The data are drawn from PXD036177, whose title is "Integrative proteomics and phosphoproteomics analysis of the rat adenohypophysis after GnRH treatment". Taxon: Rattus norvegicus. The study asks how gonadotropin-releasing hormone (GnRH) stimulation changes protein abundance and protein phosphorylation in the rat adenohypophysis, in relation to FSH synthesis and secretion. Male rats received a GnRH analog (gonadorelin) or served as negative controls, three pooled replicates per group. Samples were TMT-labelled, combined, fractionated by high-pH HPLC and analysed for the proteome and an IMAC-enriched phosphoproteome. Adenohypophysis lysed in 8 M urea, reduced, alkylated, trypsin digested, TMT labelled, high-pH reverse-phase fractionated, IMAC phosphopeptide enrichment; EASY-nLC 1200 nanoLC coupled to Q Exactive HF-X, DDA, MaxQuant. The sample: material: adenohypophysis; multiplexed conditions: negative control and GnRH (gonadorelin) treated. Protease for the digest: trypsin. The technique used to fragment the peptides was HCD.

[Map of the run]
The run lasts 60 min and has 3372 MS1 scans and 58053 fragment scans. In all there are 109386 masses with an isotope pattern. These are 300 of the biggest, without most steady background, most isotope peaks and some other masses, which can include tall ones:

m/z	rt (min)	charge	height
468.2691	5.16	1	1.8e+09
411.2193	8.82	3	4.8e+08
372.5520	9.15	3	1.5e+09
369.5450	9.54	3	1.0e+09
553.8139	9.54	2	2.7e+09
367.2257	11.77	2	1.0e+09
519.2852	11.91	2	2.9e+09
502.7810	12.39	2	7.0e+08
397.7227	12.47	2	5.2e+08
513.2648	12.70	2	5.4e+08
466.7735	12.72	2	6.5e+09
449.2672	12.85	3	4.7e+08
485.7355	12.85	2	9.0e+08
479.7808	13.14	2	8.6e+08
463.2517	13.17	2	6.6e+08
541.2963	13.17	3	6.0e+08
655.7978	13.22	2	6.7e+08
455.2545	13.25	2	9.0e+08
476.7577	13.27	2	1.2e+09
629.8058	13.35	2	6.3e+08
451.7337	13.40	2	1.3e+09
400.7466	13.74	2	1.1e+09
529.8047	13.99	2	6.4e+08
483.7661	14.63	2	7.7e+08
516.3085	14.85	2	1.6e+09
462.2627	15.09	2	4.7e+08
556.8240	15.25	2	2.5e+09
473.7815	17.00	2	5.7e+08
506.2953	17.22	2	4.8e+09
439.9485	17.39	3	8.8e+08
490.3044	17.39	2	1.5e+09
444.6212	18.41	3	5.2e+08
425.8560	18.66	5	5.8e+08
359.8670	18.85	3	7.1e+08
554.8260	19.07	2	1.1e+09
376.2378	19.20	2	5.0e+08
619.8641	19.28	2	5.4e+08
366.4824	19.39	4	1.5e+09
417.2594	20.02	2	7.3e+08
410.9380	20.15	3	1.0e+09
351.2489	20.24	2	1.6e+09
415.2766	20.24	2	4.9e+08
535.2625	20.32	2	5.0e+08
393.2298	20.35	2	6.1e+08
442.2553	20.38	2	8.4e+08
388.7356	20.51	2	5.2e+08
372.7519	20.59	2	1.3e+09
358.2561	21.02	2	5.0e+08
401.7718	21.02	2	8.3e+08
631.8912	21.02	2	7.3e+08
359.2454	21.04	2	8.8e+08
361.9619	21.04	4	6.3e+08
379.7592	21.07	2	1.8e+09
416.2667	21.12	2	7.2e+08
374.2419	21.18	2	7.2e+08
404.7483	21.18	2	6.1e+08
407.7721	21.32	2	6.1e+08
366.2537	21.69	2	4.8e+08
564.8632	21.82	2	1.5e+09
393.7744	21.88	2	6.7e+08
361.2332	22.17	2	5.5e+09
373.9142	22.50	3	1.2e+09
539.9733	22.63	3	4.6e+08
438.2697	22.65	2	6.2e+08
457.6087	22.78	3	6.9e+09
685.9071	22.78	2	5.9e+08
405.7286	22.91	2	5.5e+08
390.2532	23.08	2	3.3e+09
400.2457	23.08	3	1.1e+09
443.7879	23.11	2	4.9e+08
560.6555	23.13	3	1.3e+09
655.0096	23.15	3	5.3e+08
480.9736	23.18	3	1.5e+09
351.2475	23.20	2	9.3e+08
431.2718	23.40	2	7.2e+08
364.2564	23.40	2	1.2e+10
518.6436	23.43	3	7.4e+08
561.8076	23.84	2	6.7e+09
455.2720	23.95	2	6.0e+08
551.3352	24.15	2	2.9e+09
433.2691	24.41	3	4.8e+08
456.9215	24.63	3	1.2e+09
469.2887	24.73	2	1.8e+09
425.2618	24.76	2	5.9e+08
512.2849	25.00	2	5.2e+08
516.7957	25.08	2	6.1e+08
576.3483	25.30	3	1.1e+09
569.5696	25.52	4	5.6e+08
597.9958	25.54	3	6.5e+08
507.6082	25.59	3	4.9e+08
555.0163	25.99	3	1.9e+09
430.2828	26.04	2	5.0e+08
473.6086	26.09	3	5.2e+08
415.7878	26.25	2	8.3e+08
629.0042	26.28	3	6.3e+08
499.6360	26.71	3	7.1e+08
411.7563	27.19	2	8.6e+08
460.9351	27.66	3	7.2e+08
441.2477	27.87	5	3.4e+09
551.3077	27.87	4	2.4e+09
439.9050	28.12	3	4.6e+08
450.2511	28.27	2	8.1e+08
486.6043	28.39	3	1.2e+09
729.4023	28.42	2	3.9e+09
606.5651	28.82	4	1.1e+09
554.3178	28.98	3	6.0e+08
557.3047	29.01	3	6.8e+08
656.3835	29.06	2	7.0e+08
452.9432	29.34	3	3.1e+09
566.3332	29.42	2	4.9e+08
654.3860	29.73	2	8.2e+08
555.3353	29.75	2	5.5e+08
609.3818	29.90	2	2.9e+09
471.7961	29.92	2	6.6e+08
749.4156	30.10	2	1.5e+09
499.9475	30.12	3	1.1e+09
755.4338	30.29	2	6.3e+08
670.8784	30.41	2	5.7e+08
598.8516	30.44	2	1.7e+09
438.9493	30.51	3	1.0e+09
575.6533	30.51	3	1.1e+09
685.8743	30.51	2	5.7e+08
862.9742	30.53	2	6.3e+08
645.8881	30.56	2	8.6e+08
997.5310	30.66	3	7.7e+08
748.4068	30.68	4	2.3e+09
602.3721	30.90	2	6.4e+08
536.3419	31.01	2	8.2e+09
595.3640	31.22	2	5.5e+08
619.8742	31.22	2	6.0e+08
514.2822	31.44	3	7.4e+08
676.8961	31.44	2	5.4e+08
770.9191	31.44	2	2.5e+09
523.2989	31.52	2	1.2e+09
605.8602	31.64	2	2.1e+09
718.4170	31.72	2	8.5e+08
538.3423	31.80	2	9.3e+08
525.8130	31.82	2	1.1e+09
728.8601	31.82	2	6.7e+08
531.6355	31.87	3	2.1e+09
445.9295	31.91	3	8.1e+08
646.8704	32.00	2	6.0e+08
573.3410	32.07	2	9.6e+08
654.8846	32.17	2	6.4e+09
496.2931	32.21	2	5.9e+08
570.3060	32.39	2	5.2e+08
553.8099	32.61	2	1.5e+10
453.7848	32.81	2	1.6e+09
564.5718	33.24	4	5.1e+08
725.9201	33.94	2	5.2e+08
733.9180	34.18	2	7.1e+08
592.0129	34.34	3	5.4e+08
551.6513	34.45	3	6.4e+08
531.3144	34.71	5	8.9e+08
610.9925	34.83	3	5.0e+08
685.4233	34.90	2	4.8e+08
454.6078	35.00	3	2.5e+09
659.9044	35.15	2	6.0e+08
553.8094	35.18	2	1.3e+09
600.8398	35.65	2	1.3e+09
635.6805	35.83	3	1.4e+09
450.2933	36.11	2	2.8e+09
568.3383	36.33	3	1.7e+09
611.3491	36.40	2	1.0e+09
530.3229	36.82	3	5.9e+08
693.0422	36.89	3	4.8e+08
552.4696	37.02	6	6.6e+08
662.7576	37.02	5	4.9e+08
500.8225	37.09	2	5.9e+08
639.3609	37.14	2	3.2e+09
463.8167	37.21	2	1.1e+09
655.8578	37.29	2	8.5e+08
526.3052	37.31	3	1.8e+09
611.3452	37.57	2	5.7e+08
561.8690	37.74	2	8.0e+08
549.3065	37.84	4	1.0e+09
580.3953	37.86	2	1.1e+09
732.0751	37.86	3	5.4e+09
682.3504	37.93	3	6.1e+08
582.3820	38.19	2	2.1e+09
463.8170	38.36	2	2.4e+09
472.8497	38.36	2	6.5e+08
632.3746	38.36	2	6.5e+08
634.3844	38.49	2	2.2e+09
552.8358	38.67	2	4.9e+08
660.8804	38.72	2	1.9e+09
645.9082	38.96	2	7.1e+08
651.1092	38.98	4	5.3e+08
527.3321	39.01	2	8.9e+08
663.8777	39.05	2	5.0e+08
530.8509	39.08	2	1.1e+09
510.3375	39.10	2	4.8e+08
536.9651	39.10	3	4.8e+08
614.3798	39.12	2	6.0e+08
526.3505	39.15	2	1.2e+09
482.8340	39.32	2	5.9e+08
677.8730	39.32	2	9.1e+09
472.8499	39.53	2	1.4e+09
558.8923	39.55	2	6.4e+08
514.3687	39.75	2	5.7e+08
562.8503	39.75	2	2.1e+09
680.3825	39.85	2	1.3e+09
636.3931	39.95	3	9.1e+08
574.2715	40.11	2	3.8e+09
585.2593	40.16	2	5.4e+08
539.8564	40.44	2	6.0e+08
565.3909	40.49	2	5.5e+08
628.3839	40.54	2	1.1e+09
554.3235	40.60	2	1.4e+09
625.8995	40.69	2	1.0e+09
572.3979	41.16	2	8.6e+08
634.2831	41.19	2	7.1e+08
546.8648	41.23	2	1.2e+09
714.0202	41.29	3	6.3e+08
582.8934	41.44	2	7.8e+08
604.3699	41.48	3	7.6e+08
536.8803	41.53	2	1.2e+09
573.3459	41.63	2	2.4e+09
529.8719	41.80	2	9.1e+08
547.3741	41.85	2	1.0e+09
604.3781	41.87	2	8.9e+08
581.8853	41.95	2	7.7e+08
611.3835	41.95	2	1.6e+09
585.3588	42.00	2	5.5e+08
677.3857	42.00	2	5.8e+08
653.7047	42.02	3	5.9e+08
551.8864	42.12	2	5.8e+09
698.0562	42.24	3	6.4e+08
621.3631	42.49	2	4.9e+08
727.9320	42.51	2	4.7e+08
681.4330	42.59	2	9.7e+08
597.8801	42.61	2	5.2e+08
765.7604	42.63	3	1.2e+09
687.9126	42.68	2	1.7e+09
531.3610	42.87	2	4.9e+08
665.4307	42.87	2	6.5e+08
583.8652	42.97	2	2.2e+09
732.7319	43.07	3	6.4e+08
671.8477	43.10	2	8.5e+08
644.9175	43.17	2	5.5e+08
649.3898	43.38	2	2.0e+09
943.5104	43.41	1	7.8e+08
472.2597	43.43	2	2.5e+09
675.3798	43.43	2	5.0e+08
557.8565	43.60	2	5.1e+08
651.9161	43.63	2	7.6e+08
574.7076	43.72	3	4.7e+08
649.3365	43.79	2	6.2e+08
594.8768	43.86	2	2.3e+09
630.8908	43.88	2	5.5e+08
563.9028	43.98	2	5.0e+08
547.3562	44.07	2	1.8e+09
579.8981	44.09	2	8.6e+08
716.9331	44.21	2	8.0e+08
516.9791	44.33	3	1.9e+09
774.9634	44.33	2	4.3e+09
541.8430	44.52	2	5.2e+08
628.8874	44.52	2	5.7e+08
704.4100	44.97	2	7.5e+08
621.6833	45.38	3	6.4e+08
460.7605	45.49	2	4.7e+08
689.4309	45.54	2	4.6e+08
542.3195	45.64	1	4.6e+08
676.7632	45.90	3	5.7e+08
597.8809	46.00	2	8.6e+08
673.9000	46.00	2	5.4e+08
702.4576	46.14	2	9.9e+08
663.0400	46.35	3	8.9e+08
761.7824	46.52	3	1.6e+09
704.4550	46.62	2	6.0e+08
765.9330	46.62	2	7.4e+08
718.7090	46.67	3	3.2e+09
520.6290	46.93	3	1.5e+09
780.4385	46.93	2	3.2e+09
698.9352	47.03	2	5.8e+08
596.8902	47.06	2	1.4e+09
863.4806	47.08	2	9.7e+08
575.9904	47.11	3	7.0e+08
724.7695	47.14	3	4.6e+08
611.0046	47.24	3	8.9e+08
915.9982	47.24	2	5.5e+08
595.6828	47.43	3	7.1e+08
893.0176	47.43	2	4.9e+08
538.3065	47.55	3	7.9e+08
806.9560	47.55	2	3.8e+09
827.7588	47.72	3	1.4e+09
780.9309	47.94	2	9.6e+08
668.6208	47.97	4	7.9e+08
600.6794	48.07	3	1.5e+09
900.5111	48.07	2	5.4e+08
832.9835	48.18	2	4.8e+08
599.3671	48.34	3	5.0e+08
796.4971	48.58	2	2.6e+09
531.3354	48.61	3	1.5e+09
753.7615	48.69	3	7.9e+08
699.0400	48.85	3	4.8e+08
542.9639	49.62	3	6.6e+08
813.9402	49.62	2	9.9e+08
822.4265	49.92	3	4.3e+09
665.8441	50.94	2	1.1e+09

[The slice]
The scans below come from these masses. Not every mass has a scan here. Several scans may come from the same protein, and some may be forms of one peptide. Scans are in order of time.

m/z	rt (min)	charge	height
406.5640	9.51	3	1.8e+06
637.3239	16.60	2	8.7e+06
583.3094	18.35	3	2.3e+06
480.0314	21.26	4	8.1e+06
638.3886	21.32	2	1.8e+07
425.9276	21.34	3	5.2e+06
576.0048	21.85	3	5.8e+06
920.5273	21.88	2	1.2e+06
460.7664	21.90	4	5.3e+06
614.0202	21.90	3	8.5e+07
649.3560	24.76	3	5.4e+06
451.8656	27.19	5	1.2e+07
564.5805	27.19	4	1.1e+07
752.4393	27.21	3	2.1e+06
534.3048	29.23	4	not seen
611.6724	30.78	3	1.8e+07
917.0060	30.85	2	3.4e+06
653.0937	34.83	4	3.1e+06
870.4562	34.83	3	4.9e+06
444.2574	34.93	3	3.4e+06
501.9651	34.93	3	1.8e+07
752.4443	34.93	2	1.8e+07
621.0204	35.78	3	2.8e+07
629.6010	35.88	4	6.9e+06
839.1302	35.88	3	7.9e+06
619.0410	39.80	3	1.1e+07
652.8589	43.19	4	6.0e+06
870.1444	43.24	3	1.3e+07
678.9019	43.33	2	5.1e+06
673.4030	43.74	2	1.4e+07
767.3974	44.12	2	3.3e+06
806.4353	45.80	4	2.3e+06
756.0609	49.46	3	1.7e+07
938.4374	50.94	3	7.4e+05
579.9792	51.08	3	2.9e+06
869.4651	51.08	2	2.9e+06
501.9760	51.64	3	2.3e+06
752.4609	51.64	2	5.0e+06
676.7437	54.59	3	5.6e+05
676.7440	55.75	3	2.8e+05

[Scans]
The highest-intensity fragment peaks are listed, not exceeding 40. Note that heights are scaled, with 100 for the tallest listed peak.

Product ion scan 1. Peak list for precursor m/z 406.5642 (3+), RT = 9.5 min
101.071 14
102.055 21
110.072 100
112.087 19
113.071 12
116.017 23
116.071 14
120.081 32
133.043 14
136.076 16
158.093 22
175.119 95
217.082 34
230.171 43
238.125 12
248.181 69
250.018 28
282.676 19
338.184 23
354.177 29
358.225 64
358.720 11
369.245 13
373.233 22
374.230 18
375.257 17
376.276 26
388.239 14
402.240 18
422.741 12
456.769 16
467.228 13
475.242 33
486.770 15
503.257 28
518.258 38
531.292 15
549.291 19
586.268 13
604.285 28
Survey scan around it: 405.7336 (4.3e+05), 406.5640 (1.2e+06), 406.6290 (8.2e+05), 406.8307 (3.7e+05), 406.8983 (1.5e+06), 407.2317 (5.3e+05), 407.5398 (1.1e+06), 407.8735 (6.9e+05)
Peak labels:
175.119 y1 +R
503.257 y4 +EQA
422.741 b5²⁺
486.770 b6²⁺ +Q
158.093 y1-NH3
101.071 immonium Q
102.055 immonium E
112.087 immonium R-NH3
230.171 whole tag
Plausible peptides: {"(+229.16)-RLTDEQAR": "tentative"}

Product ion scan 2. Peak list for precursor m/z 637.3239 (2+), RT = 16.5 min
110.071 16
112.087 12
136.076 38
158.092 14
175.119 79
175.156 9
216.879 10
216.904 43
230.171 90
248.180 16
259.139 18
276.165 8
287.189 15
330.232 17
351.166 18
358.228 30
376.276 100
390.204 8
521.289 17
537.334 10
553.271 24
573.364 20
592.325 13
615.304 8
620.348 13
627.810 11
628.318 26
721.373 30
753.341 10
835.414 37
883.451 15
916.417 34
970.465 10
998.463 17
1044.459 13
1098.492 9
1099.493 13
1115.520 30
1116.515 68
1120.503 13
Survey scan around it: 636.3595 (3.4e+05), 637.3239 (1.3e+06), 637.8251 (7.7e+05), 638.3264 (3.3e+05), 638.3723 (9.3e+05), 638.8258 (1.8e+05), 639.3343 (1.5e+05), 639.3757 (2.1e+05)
Peak labels:
175.119 y1 +R
276.165 y2 +T
553.271 y4 +NY
753.341 y6 +AE
916.417 y7 +Y
358.228 b1 +(+229.16)-Q
521.289 b2 +Y
592.325 b3 +A
721.373 b4 +E
835.414 b5 +N
998.463 b6 +Y
158.092 y1-NH3
259.139 y2-NH3
330.232 a1
628.318 precursor-H2O²⁺
112.087 immonium R-NH3
136.076 immonium Y
230.171 whole tag
Plausible peptides: {"(+229.16)-QYAENYTR": "confident"}

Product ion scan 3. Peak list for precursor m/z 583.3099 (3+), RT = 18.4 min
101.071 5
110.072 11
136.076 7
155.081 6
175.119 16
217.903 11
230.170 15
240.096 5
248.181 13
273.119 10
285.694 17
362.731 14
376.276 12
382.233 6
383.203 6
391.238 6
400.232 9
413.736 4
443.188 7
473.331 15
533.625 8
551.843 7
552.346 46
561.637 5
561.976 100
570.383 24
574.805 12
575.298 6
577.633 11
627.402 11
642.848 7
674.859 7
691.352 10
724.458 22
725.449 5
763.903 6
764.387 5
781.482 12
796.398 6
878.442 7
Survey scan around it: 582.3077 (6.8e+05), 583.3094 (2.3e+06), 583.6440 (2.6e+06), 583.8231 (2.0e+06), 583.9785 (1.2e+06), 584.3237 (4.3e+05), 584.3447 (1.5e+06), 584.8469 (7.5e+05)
Peak labels:
175.119 y1 +R
400.232 y4 +PGA
691.352 y6 +YQ
674.859 b9²⁺
383.203 y4-NH3
561.976 precursor-CH4SO³⁺
577.633 precursor-NH3³⁺
101.071 immonium Q
136.076 immonium Y
230.170 whole tag
Plausible peptides: {"(+229.16)-DRPAM(+15.99)QLYQPGAR": "fairly confident"}

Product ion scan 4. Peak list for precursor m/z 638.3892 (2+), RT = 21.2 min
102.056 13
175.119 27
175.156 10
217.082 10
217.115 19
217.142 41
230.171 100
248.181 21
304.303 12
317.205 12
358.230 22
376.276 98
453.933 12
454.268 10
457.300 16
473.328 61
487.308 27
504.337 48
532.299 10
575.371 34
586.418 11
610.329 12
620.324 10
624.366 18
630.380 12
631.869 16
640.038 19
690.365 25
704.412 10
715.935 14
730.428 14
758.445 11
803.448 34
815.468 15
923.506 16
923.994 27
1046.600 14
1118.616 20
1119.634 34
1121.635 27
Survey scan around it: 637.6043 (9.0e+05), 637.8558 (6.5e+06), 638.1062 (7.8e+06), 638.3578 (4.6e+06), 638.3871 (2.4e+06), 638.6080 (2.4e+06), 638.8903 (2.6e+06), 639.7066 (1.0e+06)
Peak labels:
376.276 y1 +K(+229.16)
473.328 y2 +P
586.418 y3 +L
317.205 b1 +(+229.16)-S
532.299 b3 +SQ
690.365 b5 +SA
803.448 b6 +L
230.171 whole tag
Plausible peptides: {"(+229.16)-SSQSALPK(+229.16)": "confident"}

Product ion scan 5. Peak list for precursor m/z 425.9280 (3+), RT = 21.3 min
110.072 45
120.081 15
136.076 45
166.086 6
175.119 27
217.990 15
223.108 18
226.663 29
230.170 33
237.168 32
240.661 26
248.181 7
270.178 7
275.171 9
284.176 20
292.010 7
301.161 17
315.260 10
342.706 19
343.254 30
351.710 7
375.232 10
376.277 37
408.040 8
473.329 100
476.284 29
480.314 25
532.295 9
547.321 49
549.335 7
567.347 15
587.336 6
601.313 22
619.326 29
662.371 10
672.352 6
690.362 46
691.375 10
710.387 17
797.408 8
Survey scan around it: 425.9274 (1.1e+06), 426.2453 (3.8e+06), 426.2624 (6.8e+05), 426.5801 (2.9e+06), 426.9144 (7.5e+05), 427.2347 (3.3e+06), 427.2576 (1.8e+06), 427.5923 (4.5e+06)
The same neutral mass as scan 4, at another charge and at about the same time. Recurring here: that scan's b3, b5, y1 and y2.
Peak labels:
376.277 y1 +K(+229.16)
473.329 y2 +P
237.168 y2²⁺
532.295 b3 +(+229.16)-SSQ
619.326 b4 +S
690.362 b5 +A
601.313 b4-H2O
672.352 b5-H2O
662.371 a5
230.170 whole tag
Plausible peptides: {"(+229.16)-SSQSALPK(+229.16)": "confident"}
Another precursor seems to contribute: (+229.16)-LHSYATSIR (3+), giving y1 175.119, y4 476.284, b2 480.314, y5 547.321, b3 567.347, y6 710.387

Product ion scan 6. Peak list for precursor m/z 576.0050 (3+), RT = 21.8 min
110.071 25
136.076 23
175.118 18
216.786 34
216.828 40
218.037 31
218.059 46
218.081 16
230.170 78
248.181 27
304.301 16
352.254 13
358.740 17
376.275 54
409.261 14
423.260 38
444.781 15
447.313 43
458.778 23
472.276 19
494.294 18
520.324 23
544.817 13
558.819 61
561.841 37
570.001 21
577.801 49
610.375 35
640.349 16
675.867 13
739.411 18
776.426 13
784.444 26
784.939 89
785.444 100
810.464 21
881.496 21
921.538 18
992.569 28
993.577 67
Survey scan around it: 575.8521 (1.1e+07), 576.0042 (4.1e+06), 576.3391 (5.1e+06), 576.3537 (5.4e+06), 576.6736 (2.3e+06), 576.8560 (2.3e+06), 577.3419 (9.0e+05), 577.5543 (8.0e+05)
Peak labels:
376.275 y1 +K(+229.16)
447.313 y2 +A
610.375 y3 +Y
739.411 y4 +E
810.464 y5 +A
881.496 y6 +A
358.740 b2²⁺ +(+229.16)-K(+229.16)E
423.260 b3²⁺ +E
458.778 b4²⁺ +A
494.294 b5²⁺ +A
558.819 b6²⁺ +E
640.349 b7²⁺ +Y
675.867 b8²⁺ +A
570.001 precursor-H2O³⁺
136.076 immonium Y
230.170 whole tag
Plausible peptides: {"(+229.16)-K(+229.16)EEAAEYAK(+229.16)": "confident"}

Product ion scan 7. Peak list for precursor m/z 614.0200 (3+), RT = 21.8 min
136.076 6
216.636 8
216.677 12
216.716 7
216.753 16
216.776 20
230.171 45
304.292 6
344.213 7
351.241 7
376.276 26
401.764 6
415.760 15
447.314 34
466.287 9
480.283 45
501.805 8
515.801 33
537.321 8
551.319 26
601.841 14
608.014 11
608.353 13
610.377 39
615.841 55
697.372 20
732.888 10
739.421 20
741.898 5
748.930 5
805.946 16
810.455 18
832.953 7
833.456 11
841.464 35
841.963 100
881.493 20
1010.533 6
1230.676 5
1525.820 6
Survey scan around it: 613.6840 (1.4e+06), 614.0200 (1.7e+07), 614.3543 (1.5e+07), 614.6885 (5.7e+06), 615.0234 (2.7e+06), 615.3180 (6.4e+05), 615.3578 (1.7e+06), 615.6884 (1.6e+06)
Compared with scan 6, this peptide measures about 114.04 Da heavier. Recurring here: that scan's y1, y2, y3, y4, y5 and y6. Shifted by that mass, divided by the ion's charge: scan 6's b2²⁺ to 415.760 (b3²⁺ here), b3²⁺ to 480.283 (b4²⁺ here), b4²⁺ to 515.801 (b5²⁺ here), b5²⁺ to 551.319 (b6²⁺ here), b6²⁺ to 615.841 (b7²⁺ here).
Peak labels:
376.276 y1 +K(+229.16)
447.314 y2 +A
610.377 y3 +Y
739.421 y4 +E
810.455 y5 +A
881.493 y6 +A
1010.533 y7 +E
748.930 y9²⁺ +K(+229.16)E
344.213 b1 +(+229.16)-N
351.241 b2²⁺ +K(+229.16)
415.760 b3²⁺ +E
480.283 b4²⁺ +E
515.801 b5²⁺ +A
551.319 b6²⁺ +A
1230.676 b7 +E
615.841 b7²⁺
697.372 b8²⁺ +Y
732.888 b9²⁺ +A
608.014 precursor-H2O³⁺
136.076 immonium Y
230.171 whole tag
608.353 precursor-H2O³⁺ M+1
Plausible peptides: {"(+229.16)-NK(+229.16)EEAAEYAK(+229.16)": "confident"}

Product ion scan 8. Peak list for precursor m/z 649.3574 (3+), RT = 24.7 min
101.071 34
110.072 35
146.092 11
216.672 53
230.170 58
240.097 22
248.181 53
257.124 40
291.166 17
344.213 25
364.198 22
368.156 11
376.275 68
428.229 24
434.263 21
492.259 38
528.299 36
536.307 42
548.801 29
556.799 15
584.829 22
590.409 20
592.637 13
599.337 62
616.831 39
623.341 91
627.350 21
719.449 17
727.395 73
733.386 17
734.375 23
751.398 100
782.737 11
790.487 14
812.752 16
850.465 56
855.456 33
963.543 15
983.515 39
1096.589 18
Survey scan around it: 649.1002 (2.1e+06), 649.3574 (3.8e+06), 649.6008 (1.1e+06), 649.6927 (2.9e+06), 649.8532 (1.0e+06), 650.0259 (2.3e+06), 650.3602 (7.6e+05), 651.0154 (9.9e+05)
Peak labels:
376.275 y1 +K(+229.16)
536.307 y2 +C(+57.02)
623.341 y3 +S
751.398 y4 +Q
850.465 y5 +V
963.543 y6 +L
344.213 b1 +(+229.16)-N
528.299 b3 +PS
599.337 b4 +A
727.395 b5 +Q
855.456 b6 +Q
983.515 b7 +Q
1096.589 b8 +L
733.386 y4-H2O
734.375 y4-NH3
257.124 internal-QQ
101.071 immonium Q
230.170 whole tag
Plausible peptides: {"(+229.16)-NPSAQQQLVQSC(+57.02)K(+229.16)": "confident"}

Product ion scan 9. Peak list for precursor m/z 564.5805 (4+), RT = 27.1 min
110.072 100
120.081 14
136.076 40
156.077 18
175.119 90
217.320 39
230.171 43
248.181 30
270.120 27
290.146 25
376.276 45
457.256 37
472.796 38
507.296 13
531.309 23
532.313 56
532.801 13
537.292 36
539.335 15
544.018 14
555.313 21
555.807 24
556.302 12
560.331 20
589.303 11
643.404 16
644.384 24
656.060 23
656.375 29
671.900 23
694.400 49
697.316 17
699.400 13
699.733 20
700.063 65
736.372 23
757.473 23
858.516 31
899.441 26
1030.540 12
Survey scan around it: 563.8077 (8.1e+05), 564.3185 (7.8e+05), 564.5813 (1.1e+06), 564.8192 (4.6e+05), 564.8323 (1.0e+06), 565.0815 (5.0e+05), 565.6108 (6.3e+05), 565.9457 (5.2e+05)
Peak labels:
175.119 y1 +R
290.146 y2 +D
457.256 y5²⁺ +K(+229.16)HE
472.796 b4²⁺
671.900 b8²⁺
656.060 b11³⁺ +K(+229.16)HE
694.400 b12³⁺ +D
110.072 immonium H
230.171 whole tag
Plausible peptides: {"(+229.16)-IK(+229.16)EDVLADK(+229.16)HEDR": "fairly confident"}

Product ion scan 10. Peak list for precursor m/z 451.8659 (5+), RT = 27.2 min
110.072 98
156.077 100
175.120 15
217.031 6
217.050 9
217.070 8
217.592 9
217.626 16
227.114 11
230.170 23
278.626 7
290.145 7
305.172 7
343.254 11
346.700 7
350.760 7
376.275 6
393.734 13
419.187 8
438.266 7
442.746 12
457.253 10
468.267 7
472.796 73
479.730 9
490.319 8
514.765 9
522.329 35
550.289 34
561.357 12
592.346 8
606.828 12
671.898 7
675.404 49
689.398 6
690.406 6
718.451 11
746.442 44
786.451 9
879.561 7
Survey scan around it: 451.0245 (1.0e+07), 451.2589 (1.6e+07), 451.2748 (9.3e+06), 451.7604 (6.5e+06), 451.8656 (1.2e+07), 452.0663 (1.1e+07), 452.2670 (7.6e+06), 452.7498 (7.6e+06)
The same neutral mass as scan 9, at another charge and at about the same time. Shared peaks include that scan's b4²⁺, b8²⁺, y1, y2 and y5²⁺.
Peak labels:
175.120 y1 +R
290.145 y2 +D
419.187 y3 +E
278.626 y4²⁺ +H
457.253 y5²⁺ +K(+229.16)
305.172 y5³⁺
514.765 y6²⁺ +D
550.289 y7²⁺ +A
606.828 y8²⁺ +L
343.254 b1 +(+229.16)-I
350.760 b2²⁺ +K(+229.16)
472.796 b4²⁺ +ED
522.329 b5²⁺ +V
671.898 b8²⁺ +LAD
110.072 immonium H
230.170 whole tag
Plausible peptides: {"(+229.16)-IK(+229.16)EDVLADK(+229.16)HEDR": "confident"}

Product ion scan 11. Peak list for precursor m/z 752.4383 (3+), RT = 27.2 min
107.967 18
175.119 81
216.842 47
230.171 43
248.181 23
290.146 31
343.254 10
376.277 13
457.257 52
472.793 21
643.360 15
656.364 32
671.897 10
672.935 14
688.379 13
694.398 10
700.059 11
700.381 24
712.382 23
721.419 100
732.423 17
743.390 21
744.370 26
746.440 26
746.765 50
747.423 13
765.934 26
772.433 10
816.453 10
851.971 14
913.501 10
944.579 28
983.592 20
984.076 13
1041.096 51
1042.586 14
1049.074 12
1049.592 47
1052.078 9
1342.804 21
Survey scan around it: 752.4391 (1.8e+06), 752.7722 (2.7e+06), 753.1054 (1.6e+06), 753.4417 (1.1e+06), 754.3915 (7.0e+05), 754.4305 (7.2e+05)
Same neutral mass as scan 10, at another charge and at about the same time. Recurring here: scan 10's b1, b4²⁺, b8²⁺, y1, y2 and y5²⁺.
Peak labels:
175.119 y1 +R
290.146 y2 +D
913.501 y5 +K(+229.16)HE
457.257 y5²⁺
656.364 y9²⁺
343.254 b1 +(+229.16)-I
944.579 b4 +K(+229.16)ED
472.793 b4²⁺
1342.804 b8
671.897 b8²⁺
983.592 b11²⁺ +K(+229.16)HE
1041.096 b12²⁺ +D
746.440 precursor-H2O³⁺
746.765 precursor-NH3³⁺
230.171 whole tag
Plausible peptides: {"(+229.16)-IK(+229.16)EDVLADK(+229.16)HEDR": "fairly confident"}

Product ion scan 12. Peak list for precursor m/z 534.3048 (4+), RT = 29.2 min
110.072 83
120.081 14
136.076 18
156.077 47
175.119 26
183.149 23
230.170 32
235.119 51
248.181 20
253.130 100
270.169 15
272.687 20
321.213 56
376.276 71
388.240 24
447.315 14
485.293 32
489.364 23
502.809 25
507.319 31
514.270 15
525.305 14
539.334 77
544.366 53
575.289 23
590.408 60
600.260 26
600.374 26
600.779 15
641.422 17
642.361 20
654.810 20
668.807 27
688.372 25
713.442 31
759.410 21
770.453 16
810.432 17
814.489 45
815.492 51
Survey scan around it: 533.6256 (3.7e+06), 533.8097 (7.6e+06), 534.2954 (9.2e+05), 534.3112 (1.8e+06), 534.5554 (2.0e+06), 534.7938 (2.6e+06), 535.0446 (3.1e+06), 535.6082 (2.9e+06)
Peak labels:
376.276 y1 +K(+229.16)
447.315 y2 +A
544.366 y3 +P
272.687 y3²⁺
641.422 y4 +P
321.213 y4²⁺
485.293 b3 +(+229.16)-SPA
810.432 b6 +PNN
230.170 whole tag
Plausible peptides: {"(+229.16)-SPAPNNPTLSPSTPPAK(+229.16)": "fairly confident"}

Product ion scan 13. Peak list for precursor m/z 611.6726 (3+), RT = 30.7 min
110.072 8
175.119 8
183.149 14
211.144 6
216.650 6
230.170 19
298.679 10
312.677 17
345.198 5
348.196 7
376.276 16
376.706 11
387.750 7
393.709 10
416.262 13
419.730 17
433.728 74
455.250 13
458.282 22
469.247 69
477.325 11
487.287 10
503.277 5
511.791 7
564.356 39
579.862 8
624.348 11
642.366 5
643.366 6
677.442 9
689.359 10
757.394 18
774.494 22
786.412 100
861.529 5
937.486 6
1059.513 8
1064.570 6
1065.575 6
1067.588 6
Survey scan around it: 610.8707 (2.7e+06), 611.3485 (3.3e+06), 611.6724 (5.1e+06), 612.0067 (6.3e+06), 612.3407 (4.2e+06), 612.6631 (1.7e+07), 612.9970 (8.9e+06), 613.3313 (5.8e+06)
Peak labels:
376.276 y1 +K(+229.16)
477.325 y2 +T
564.356 y3 +S
677.442 y4 +I
774.494 y5 +P
387.750 y5²⁺
861.529 y6 +S
345.198 b1 +(+229.16)-D
458.282 b2 +I
642.366 b4 +PS
757.394 b5 +D
1059.513 b8 +SQS
230.170 whole tag
Plausible peptides: {"(+229.16)-DIPSDSQSPISTK(+229.16)": "confident"}

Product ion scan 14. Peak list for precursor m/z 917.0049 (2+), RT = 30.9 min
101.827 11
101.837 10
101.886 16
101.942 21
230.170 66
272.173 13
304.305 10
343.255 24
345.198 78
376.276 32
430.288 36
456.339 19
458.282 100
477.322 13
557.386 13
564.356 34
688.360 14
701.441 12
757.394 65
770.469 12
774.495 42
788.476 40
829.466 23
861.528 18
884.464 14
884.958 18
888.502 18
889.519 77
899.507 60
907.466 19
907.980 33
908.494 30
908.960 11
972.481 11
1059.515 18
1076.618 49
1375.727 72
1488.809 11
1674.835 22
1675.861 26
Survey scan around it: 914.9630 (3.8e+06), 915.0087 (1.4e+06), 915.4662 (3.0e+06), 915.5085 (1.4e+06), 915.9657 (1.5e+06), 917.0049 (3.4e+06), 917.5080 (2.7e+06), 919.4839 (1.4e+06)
Same neutral mass as scan 13, in a different charge state and at about the same time. Recurring here: that scan's b2, b5, b8, y1, y2, y3, y5 and y6.
Peak labels:
376.276 y1 +K(+229.16)
477.322 y2 +T
564.356 y3 +S
774.495 y5 +PI
861.528 y6 +S
1076.618 y8 +SQ
1375.727 y11 +PSD
688.360 y11²⁺
1488.809 y12 +I
345.198 b1 +(+229.16)-D
458.282 b2 +I
757.394 b5 +PSD
972.481 b7 +SQ
1059.515 b8 +S
430.288 a2
908.494 precursor-NH3²⁺
230.170 whole tag
Plausible peptides: {"(+229.16)-DIPSDSQSPISTK(+229.16)": "confident"}

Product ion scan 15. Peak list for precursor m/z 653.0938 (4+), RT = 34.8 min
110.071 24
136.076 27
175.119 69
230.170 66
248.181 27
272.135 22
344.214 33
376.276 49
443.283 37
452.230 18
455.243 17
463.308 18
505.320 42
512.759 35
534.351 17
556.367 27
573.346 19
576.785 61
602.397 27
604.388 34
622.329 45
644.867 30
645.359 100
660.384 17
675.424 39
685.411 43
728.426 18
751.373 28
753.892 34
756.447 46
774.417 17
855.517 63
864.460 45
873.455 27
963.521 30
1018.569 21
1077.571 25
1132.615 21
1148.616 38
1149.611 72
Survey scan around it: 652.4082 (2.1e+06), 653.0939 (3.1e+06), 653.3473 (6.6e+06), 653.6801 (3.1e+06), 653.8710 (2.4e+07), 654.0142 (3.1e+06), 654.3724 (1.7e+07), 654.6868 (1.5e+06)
Peak labels:
376.276 y1 +K(+229.16)
463.308 y2 +S
534.351 y3 +A
728.426 y5 +GH
753.892 y12²⁺
573.346 b3 +(+229.16)-ETL
774.417 b5 +SN
110.071 immonium H
136.076 immonium Y
230.170 whole tag
Plausible peptides: {"(+229.16)-ETLSNETVSSNVIDYGHASK(+229.16)": "fairly confident"}

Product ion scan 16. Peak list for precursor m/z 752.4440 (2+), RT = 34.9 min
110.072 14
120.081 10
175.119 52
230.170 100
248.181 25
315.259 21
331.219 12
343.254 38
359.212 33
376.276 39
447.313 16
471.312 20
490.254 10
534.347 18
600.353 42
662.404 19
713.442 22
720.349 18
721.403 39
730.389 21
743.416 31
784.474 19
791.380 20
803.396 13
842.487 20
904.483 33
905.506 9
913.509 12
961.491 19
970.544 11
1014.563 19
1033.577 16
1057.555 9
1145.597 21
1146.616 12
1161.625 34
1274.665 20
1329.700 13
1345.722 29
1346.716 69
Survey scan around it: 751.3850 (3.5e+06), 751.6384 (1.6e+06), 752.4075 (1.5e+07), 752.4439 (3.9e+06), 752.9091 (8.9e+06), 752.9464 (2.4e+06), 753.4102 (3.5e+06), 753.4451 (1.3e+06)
Peak labels:
376.276 y1 +K(+229.16)
447.313 y2 +A
534.347 y3 +S
662.404 y4 +Q
1033.577 y7 +ELE
1161.625 y8 +Q
343.254 b1 +(+229.16)-I
471.312 b2 +Q
600.353 b3 +E
713.442 b4 +L
842.487 b5 +E
970.544 b6 +Q
315.259 a1
230.170 whole tag
Plausible peptides: {"(+229.16)-IQELEQSAK(+229.16)": "confident"}
Another precursor seems to contribute: (+229.16)-EMTEALGPGTIR (2+), giving y1 175.119, b2 490.254, b4 720.349, b5 791.380, y9 913.509, b7 961.491, y10 1014.563, y11 1145.597, b11 1329.700

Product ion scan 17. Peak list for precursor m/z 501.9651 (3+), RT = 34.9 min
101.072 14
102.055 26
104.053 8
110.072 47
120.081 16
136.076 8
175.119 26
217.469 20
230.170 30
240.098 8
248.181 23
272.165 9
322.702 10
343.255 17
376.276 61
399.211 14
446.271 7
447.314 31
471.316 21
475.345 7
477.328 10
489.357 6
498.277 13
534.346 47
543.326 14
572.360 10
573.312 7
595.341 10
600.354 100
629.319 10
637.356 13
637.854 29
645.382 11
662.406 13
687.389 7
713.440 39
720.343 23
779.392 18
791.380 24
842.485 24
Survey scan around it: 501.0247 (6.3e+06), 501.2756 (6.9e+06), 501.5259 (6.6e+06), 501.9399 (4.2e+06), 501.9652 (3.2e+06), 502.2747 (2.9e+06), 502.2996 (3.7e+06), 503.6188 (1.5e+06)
The same neutral mass as scan 16, in a different charge state and at about the same time. The peaks in common include scan 16's b2, b3, b4, b5, y1, y2, y3 and y4.
Peak labels:
376.276 y1 +K(+229.16)
447.314 y2 +A
534.346 y3 +S
662.406 y4 +Q
343.255 b1 +(+229.16)-I
471.316 b2 +Q
600.354 b3 +E
713.440 b4 +L
842.485 b5 +E
645.382 y4-NH3
322.702 y4-H2O²⁺
572.360 a3
101.072 immonium Q
102.055 immonium E
230.170 whole tag
Plausible peptides: {"(+229.16)-IQELEQSAK(+229.16)": "confident"}
Another precursor seems to contribute: (+229.16)-EMTEALGPGTIR (3+), giving y1 175.119, y4 446.271, y5 543.326, b4 720.343, b5 791.380

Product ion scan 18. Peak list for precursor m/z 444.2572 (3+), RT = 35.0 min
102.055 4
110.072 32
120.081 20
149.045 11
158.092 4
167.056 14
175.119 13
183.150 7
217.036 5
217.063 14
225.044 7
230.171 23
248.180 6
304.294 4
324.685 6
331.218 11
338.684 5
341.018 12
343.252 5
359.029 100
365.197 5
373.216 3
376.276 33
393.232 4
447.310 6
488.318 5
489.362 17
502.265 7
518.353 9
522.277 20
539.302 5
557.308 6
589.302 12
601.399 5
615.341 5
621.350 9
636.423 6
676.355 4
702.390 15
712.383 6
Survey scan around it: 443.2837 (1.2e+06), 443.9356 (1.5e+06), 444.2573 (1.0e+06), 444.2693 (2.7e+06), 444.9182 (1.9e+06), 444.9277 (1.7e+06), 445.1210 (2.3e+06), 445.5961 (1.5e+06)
Peak labels:
175.119 y1 +R
702.390 b4
158.092 y1-NH3
331.218 a1
102.055 immonium E
230.171 whole tag
Plausible peptides: {"(+229.16)-EELTLNNIR": "leaning", "(+229.16)-LQEENSILR": "doubtful"}

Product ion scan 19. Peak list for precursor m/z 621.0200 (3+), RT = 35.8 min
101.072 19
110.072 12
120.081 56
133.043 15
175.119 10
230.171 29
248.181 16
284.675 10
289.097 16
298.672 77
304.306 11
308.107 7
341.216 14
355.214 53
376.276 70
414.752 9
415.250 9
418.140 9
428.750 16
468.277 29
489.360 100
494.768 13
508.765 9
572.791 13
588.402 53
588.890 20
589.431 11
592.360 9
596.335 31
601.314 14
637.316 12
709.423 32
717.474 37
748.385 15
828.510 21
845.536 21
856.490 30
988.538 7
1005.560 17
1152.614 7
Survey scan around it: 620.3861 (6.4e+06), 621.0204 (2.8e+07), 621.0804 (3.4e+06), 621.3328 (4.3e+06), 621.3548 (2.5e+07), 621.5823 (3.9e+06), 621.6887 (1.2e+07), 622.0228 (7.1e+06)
Peak labels:
376.276 y1 +K(+229.16)
489.360 y2 +L
717.474 y4 +EV
845.536 y5 +Q
1005.560 y6 +C(+57.02)
1152.614 y7 +F
468.277 b2 +(+229.16)-TH
596.335 b3 +Q
298.672 b3²⁺
709.423 b4 +L
355.214 b4²⁺
856.490 b5 +F
428.750 b5²⁺
508.765 b6²⁺ +C(+57.02)
572.791 b7²⁺ +Q
637.316 b8²⁺ +E
828.510 y5-NH3
414.752 y5-NH3²⁺
988.538 y6-NH3
494.768 y6-NH3²⁺
289.097 internal-C(+57.02)Q
308.107 internal-FC(+57.02)
418.140 internal-C(+57.02)QE
101.072 immonium Q
110.072 immonium H
120.081 immonium F
133.043 immonium C(cam)
230.171 whole tag
415.250 y5-NH3²⁺ M+1
Plausible peptides: {"(+229.16)-THQLFC(+57.02)QEVLK(+229.16)": "confident"}

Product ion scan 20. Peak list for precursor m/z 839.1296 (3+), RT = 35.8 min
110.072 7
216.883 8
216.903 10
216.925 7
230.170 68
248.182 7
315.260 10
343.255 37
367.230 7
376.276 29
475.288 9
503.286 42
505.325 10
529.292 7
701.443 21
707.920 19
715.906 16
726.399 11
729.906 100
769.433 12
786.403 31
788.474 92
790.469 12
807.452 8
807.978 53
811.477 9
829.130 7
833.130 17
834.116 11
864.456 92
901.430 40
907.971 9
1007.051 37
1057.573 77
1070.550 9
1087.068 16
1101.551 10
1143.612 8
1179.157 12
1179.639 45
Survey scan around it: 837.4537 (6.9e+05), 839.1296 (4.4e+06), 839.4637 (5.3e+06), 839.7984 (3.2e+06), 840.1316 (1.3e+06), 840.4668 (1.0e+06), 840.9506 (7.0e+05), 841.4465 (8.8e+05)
Peak labels:
376.276 y1 +K(+229.16)
505.325 y2 +E
701.443 y4 +PV
788.474 y5 +S
1057.573 y8 +PGD
529.292 y8²⁺
707.920 y9²⁺ +K(+229.16)
807.978 y11²⁺ +SI
1007.051 y15²⁺
1087.068 y16²⁺ +C(+57.02)
343.255 b1 +(+229.16)-L
503.286 b2 +C(+57.02)
786.403 b5 +PAD
901.430 b6 +D
1101.551 b8 +SI
729.906 b9²⁺ +K(+229.16)
864.456 b12²⁺ +PGD
907.971 b13²⁺ +S
1070.550 b16²⁺ +PVE
769.433 b10-H2O²⁺
315.260 a1
475.288 a2
833.130 precursor-H2O³⁺
230.170 whole tag
Plausible peptides: {"(+229.16)-LC(+57.02)PADDSIK(+229.16)PGDSPVEK(+229.16)": "confident"}

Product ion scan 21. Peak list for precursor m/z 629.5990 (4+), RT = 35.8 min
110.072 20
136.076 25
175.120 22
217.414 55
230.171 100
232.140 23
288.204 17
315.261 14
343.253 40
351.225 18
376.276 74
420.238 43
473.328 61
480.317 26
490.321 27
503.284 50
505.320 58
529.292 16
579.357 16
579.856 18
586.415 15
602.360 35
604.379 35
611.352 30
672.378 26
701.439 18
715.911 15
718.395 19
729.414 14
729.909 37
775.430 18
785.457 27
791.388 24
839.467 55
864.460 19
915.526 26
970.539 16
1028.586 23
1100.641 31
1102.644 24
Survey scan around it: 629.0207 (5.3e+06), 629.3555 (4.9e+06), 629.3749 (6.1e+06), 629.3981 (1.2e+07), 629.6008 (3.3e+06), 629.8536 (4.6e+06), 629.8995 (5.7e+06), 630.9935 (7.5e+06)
The same neutral mass as scan 20, in a different charge state and at about the same time. The peaks in common include scan 20's b1, b2, b9²⁺, b12²⁺, y1, y2, y4 and y8²⁺.
Peak labels:
376.276 y1 +K(+229.16)
505.320 y2 +E
604.379 y3 +V
701.439 y4 +P
351.225 y4²⁺
529.292 y8²⁺
343.253 b1 +(+229.16)-L
503.284 b2 +C(+57.02)
729.909 b9²⁺
864.460 b12²⁺ +PGD
315.261 a1
230.171 whole tag
Plausible peptides: {"(+229.16)-LC(+57.02)PADDSIK(+229.16)PGDSPVEK(+229.16)": "confident"}

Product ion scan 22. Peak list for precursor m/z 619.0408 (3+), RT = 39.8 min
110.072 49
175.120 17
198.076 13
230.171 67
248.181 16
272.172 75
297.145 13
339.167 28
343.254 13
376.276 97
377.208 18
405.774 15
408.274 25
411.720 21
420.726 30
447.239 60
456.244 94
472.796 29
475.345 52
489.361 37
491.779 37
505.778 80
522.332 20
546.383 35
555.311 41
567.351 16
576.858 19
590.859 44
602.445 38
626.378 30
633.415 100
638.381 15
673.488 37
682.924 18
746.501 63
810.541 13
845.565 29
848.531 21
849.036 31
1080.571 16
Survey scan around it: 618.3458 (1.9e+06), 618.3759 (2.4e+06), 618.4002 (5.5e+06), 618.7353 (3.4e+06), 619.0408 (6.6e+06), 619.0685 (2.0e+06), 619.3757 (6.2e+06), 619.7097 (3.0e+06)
Peak labels:
376.276 y1 +K(+229.16)
475.345 y2 +V
546.383 y3 +A
633.415 y4 +S
746.501 y5 +L
845.565 y6 +V
343.254 b1 +(+229.16)-L
567.351 b3 +SH
638.381 b4 +A
377.208 b5²⁺ +N(+0.98)
420.726 b6²⁺ +S
456.244 b7²⁺ +A
505.778 b8²⁺ +V
555.311 b9²⁺ +V
411.720 b6-H2O²⁺
447.239 b7-H2O²⁺
110.072 immonium H
230.171 whole tag
Plausible peptides: {"(+229.16)-LSHAN(+0.98)SAVVLSAVK(+229.16)": "confident"}

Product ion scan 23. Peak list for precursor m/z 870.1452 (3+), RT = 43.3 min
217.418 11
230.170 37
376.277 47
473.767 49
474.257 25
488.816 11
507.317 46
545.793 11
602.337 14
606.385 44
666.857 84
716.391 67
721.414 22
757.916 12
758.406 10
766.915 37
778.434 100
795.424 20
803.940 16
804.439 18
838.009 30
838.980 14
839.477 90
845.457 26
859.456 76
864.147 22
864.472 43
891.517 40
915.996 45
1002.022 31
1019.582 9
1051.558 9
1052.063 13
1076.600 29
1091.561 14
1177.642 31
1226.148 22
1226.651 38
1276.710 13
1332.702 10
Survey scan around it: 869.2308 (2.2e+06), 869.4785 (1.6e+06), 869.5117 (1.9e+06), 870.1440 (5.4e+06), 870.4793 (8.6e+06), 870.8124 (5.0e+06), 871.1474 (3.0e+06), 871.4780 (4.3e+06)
Peak labels:
376.277 y1 +K(+229.16)
507.317 y2 +M
606.385 y3 +V
721.414 y4 +D
778.434 y5 +G
891.517 y6 +L
1019.582 y7 +Q
1076.600 y8 +G
1177.642 y9 +T
1276.710 y10 +V
473.767 b4²⁺
545.793 b6²⁺ +GS
602.337 b7²⁺ +L
1332.702 b8 +E
666.857 b8²⁺
716.391 b9²⁺ +V
766.915 b10²⁺ +T
795.424 b11²⁺ +G
859.456 b12²⁺ +Q
915.996 b13²⁺ +L
1002.022 b15²⁺ +GD
1051.558 b16²⁺ +V
757.916 b10-H2O²⁺
758.406 b10-NH3²⁺
864.147 precursor-H2O³⁺
864.472 precursor-NH3³⁺
230.170 whole tag
1052.063 b16²⁺ M+1
Plausible peptides: {"(+229.16)-EDK(+229.16)DGSLEVTGQLGDVMK(+229.16)": "confident"}

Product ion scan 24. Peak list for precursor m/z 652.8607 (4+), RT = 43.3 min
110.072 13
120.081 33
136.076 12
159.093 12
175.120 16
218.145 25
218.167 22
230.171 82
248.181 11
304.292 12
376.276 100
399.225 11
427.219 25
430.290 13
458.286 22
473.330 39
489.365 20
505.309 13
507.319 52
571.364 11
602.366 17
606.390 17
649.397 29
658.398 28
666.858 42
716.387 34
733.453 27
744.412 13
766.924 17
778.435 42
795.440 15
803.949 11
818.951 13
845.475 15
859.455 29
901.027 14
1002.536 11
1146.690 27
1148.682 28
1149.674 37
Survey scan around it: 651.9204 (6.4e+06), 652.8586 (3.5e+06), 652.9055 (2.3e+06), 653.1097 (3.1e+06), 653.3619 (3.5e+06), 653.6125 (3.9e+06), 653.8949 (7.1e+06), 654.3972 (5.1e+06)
Same neutral mass as scan 23, at another charge and at about the same time. The peaks in common include that scan's b9²⁺, b10²⁺, b11²⁺, b12²⁺, y1, y2, y3 and y5.
Peak labels:
376.276 y1 +K(+229.16)
507.319 y2 +M
606.390 y3 +V
778.435 y5 +GD
666.858 b8²⁺
716.387 b9²⁺ +V
766.924 b10²⁺ +T
795.440 b11²⁺ +G
859.455 b12²⁺ +Q
1002.536 y7-NH3
230.171 whole tag
Plausible peptides: {"(+229.16)-EDK(+229.16)DGSLEVTGQLGDVMK(+229.16)": "confident"}

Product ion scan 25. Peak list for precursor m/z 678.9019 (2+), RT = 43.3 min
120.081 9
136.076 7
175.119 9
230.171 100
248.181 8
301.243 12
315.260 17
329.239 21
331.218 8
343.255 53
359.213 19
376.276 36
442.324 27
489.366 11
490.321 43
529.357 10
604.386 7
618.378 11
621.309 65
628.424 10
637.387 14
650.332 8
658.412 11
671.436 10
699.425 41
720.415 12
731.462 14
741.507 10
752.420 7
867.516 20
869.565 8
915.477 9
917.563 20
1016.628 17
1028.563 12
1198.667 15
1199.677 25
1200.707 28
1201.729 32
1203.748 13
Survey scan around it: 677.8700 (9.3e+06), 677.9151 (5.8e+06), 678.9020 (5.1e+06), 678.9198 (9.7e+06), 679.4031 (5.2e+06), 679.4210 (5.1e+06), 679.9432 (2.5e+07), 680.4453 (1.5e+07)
Peak labels:
376.276 y1 +K(+229.16)
490.321 y2 +N
637.387 y3 +F
752.420 y4 +D
915.477 y5 +Y
1028.563 y6 +L
329.239 b1 +(+229.16)-V
442.324 b2 +L
720.415 b4 +YD
301.243 a1
120.081 immonium F
136.076 immonium Y
230.171 whole tag
Plausible peptides: {"(+229.16)-VLYDFNK(+229.16)": "confident"}

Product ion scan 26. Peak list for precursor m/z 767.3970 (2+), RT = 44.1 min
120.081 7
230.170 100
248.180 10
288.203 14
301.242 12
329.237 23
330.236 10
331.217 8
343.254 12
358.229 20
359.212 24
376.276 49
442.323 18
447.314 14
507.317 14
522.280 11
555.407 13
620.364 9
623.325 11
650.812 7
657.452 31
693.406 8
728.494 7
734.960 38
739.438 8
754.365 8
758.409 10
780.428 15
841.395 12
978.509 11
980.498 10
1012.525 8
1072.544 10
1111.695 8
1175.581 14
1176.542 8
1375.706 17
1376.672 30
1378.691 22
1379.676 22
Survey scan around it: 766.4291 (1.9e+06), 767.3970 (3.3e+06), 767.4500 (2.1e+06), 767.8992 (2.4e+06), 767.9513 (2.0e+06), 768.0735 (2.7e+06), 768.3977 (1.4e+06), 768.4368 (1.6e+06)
Peak labels:
376.276 y1 +K(+229.16)
507.317 y2 +M
780.428 y4 +SW
1012.525 y6 +TM
1175.581 y7 +Y
359.212 b1 +(+229.16)-E
522.280 b2 +Y
623.325 b3 +T
754.365 b4 +M
841.395 b5 +S
331.217 a1
230.170 whole tag
Plausible peptides: {"(+229.16)-EYTMSWMK(+229.16)": "confident"}

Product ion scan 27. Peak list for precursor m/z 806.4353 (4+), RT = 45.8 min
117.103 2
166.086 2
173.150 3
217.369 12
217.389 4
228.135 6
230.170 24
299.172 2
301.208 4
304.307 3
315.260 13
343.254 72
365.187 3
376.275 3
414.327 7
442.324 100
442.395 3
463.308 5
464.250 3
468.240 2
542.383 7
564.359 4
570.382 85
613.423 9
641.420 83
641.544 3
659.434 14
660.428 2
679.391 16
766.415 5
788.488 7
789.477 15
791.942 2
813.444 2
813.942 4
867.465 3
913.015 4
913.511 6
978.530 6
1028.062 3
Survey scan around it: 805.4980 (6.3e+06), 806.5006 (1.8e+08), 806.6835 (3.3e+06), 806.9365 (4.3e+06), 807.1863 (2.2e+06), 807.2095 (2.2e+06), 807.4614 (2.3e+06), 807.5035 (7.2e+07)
Peak labels:
376.275 y1 +K(+229.16)
463.308 y2 +S
564.359 y3 +T
679.391 y4 +D
766.415 y5 +S
867.465 y6 +T
791.942 b11²⁺
913.015 b13²⁺ +LE
978.530 b14²⁺ +M
1028.062 b15²⁺ +V
230.170 whole tag
913.511 b13²⁺ M+1
Plausible peptides: {"(+229.16)-EVGDELGAK(+229.16)PQLEMVTEATSDTSK(+229.16)": "fairly confident"}

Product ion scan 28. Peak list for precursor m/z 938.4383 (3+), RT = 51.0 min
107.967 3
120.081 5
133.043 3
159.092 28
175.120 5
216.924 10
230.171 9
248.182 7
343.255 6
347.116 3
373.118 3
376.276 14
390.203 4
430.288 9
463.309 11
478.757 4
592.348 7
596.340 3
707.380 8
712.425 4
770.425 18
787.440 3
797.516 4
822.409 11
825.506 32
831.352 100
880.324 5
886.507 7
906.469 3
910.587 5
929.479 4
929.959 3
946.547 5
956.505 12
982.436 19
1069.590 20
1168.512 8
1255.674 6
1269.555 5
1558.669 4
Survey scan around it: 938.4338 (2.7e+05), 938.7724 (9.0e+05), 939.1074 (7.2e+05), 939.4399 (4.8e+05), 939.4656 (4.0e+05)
Peak labels:
376.276 y1 +K(+229.16)
463.309 y2 +S
592.348 y3 +E
707.380 y4 +D
822.409 y5 +D
982.436 y6 +C(+57.02)
1168.512 y7 +W
1269.555 y8 +T
430.288 b2 +(+229.16)-SL
770.425 b5 +PQD
956.505 b6 +W
1069.590 b7 +L
1255.674 b8 +W
347.116 internal-WC(+57.02)
133.043 immonium C(cam)
159.092 immonium W
230.171 whole tag
Plausible peptides: {"(+229.16)-SLPQDWLWC(+57.02)ETWC(+57.02)DDESK(+229.16)": "confident"}

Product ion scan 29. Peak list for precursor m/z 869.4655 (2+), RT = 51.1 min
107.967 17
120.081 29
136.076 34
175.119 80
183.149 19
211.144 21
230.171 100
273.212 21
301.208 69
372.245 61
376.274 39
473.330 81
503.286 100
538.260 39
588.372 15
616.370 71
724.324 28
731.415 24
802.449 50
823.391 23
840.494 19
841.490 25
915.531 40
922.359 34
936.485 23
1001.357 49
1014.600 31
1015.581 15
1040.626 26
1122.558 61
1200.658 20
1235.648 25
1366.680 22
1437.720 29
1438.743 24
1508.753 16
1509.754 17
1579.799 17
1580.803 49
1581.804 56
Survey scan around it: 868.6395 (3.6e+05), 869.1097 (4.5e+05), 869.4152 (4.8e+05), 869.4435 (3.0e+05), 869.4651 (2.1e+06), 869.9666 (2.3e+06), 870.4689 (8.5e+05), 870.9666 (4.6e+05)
Peak labels:
175.119 y1 +R
538.260 y4 +YAE
724.324 y6 +GE
823.391 y7 +V
936.485 y8 +I
1122.558 y9 +W
1235.648 y10 +I
1366.680 y11 +M
1437.720 y12 +A
301.208 b1 +(+229.16)-A
372.245 b2 +A
503.286 b3 +M
616.370 b4 +I
802.449 b5 +W
915.531 b6 +I
1014.600 b7 +V
1200.658 b9 +GE
273.212 a1
588.372 a4
136.076 immonium Y
230.171 whole tag
Plausible peptides: {"(+229.16)-AAMIWIVGEYAER": "confident"}

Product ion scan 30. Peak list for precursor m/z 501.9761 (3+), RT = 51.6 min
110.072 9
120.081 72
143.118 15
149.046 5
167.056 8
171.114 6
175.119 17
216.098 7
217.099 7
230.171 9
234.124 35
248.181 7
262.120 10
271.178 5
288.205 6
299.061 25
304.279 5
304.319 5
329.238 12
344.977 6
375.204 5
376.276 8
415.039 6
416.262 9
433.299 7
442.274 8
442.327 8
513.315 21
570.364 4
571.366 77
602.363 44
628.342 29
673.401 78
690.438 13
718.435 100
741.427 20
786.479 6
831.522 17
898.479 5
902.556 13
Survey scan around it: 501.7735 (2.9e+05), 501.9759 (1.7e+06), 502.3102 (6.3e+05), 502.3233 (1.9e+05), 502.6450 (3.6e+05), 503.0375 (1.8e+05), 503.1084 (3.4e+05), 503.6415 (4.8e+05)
Peak labels:
175.119 y1 +R
288.205 y2 +L
416.262 y3 +Q
602.363 y5 +VS
673.401 y6 +A
786.479 y7 +I
329.238 b1 +(+229.16)-V
442.327 b2 +L
571.366 b3 +E
718.435 b4 +F
831.522 b5 +I
902.556 b6 +A
271.178 y2-NH3
690.438 a4
143.118 internal-AV-CO
171.114 internal-AV
216.098 internal-SQ
120.081 immonium F
230.171 whole tag
Plausible peptides: {"(+229.16)-VLEFIAVSQLR": "confident"}

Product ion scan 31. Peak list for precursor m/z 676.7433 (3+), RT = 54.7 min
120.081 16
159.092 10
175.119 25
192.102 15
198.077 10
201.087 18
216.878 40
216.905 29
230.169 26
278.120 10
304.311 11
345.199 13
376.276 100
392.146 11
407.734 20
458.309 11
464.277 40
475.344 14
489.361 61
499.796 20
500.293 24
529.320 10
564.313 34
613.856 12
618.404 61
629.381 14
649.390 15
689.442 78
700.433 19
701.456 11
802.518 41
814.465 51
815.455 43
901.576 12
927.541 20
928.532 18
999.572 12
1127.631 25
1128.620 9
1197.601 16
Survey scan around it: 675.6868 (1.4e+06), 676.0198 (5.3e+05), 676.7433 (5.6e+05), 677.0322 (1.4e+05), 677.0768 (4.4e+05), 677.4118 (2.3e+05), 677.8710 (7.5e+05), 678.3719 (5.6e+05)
Peak labels:
376.276 y1 +K(+229.16)
489.361 y2 +L
618.404 y3 +E
689.442 y4 +A
802.518 y5 +L
700.433 y11²⁺
629.381 b4
814.465 b6 +AN
927.541 b7 +I
1127.631 b9 +AQ(+0.98)
201.087 internal-AQ(+0.98)
230.169 whole tag
Plausible peptides: {"(+229.16)-LASQANIAQ(+0.98)VLAELK(+229.16)": "tentative", "(+229.16)-LASQAN(+0.98)IAQVLAELK(+229.16)": "doubtful"}

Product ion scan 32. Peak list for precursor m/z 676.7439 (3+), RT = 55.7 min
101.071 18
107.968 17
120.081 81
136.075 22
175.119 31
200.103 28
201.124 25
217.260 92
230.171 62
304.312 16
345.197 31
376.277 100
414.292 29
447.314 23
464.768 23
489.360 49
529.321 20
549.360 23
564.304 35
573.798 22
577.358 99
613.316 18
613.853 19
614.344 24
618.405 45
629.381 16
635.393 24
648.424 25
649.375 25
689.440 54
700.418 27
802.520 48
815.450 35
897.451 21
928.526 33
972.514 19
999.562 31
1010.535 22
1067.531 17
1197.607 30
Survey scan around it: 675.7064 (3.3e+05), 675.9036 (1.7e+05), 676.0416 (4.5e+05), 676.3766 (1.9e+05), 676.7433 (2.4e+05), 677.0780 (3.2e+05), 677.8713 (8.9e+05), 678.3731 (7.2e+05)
Peak labels:
376.277 y1 +K(+229.16)
489.360 y2 +L
618.405 y3 +E
689.440 y4 +A
802.520 y5 +L
414.292 b2 +(+229.16)-LA
629.381 b4 +SQ
700.418 b5 +A
815.450 b6 +N(+0.98)
928.526 b7 +I
999.562 b8 +A
101.071 immonium Q
230.171 whole tag
Plausible peptides: {"(+229.16)-LASQAN(+0.98)IAQVLAELK(+229.16)": "confident"}

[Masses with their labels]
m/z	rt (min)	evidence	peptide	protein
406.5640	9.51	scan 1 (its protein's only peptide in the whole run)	(+229.16)-RLTDEQAR (uncertain)	Dlg1, if the peptide is right (rests on one peptide)
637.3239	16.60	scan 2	(+229.16)-QYAENYTR	Lrrfip2
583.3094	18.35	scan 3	(+229.16)-DRPAM(+15.99)QLYQPGAR	Upf3b
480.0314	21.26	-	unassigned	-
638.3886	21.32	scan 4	(+229.16)-SSQSALPK(+229.16)	Mybbp1a
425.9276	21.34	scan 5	(+229.16)-SSQSALPK(+229.16)	Mybbp1a
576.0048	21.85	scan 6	(+229.16)-K(+229.16)EEAAEYAK(+229.16)	Rps6
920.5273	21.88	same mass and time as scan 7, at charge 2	(+229.16)-NK(+229.16)EEAAEYAK(+229.16)	Rps6
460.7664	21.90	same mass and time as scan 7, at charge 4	(+229.16)-NK(+229.16)EEAAEYAK(+229.16)	Rps6
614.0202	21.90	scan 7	(+229.16)-NK(+229.16)EEAAEYAK(+229.16)	Rps6
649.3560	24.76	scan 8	(+229.16)-NPSAQQQLVQSC(+57.02)K(+229.16)	Tln2
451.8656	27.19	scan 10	(+229.16)-IK(+229.16)EDVLADK(+229.16)HEDR	UDP-glucose glycoprotein glucosyltransferase 2 (A0A8I6AAP2)
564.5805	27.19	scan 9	(+229.16)-IK(+229.16)EDVLADK(+229.16)HEDR	UDP-glucose glycoprotein glucosyltransferase 2 (A0A8I6AAP2)
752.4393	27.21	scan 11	(+229.16)-IK(+229.16)EDVLADK(+229.16)HEDR	UDP-glucose glycoprotein glucosyltransferase 2 (A0A8I6AAP2)
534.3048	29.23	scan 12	(+229.16)-SPAPNNPTLSPSTPPAK(+229.16)	Mybbp1a
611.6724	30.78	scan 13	(+229.16)-DIPSDSQSPISTK(+229.16)	Mybbp1a
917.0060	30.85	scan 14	(+229.16)-DIPSDSQSPISTK(+229.16)	Mybbp1a
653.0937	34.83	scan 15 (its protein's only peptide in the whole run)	(+229.16)-ETLSNETVSSNVIDYGHASK(+229.16)	Zfp638 (rests on one peptide)
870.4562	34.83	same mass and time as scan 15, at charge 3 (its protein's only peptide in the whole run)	(+229.16)-ETLSNETVSSNVIDYGHASK(+229.16)	Zfp638 (rests on one peptide)
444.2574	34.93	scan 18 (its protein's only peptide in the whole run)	(+229.16)-EELTLNNIR (uncertain)	Ddx25, if the peptide is right (rests on one peptide)
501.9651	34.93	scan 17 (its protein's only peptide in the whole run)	(+229.16)-IQELEQSAK(+229.16)	Bnip1 (rests on one peptide)
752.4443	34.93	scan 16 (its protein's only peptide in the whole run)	(+229.16)-IQELEQSAK(+229.16)	Bnip1 (rests on one peptide)
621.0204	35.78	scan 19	(+229.16)-THQLFC(+57.02)QEVLK(+229.16)	UDP-glucose glycoprotein glucosyltransferase 2 (A0A8I6AAP2)
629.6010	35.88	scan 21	(+229.16)-LC(+57.02)PADDSIK(+229.16)PGDSPVEK(+229.16)	Upf3b
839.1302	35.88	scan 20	(+229.16)-LC(+57.02)PADDSIK(+229.16)PGDSPVEK(+229.16)	Upf3b
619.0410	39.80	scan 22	(+229.16)-LSHAN(+0.98)SAVVLSAVK(+229.16)	Ap2b1 (or a close relative)
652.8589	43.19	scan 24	(+229.16)-EDK(+229.16)DGSLEVTGQLGDVMK(+229.16)	Lonp1
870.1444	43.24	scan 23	(+229.16)-EDK(+229.16)DGSLEVTGQLGDVMK(+229.16)	Lonp1
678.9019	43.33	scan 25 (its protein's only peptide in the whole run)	(+229.16)-VLYDFNK(+229.16)	Mphosph10 (rests on one peptide)
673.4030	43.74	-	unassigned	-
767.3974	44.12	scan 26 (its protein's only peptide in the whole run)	(+229.16)-EYTMSWMK(+229.16)	Sirt2 (rests on one peptide)
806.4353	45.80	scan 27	(+229.16)-EVGDELGAK(+229.16)PQLEMVTEATSDTSK(+229.16)	Lonp1
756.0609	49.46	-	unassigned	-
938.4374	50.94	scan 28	(+229.16)-SLPQDWLWC(+57.02)ETWC(+57.02)DDESK(+229.16)	UDP-glucose glycoprotein glucosyltransferase 2 (A0A8I6AAP2)
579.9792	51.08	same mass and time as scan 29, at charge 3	(+229.16)-AAMIWIVGEYAER	Ap2b1 (or a close relative)
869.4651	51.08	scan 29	(+229.16)-AAMIWIVGEYAER	Ap2b1 (or a close relative)
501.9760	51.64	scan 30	(+229.16)-VLEFIAVSQLR	Lonp1
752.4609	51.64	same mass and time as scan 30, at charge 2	(+229.16)-VLEFIAVSQLR	Lonp1
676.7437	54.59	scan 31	(+229.16)-LASQANIAQ(+0.98)VLAELK(+229.16) (site uncertain)	Ap2b1 (or a close relative)
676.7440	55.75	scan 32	(+229.16)-LASQAN(+0.98)IAQVLAELK(+229.16)	Ap2b1 (or a close relative)

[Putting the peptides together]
- Scans 3, 20 and 21: 2 peptides of UPF3B, regulator of nonsense mediated mRNA decay (Upf3b, A0A0U1RRP3). These scans cover residues 437-449 and 454-470 of its 485 residues.
- Scans 4, 5, 12, 13 and 14: 3 peptides of Myb-binding protein 1A (Mybbp1a, O35821). These scans cover residues 1159-1171, 1246-1262 and 1305-1312 of its 1344 residues.
- Scans 6 and 7: 2 peptides of Small ribosomal subunit protein eS6 (Rps6, P62755). These scans cover residues 202-211 of its 249 residues.
- Scans 9, 10, 11, 19 and 28: 3 peptides of UDP-glucose glycoprotein glucosyltransferase 2 (ENSRNOG00000063112, A0A8I6AAP2). These scans cover residues 861-871, 1200-1212 and 1447-1464 of its 1519 residues.
- Scans 22, 29, 31 and 32: 3 peptides of AP-2 complex subunit beta (Ap2b1, P62944). These scans cover residues 248-261, 345-359 and 446-458 of its 937 residues. Each could also come from a close relative.
- Scans 23, 24, 27 and 30: 3 peptides of Lon protease homolog, mitochondrial (Lonp1, Q924S5). These scans cover residues 235-258, 491-501 and 784-801 of its 950 residues.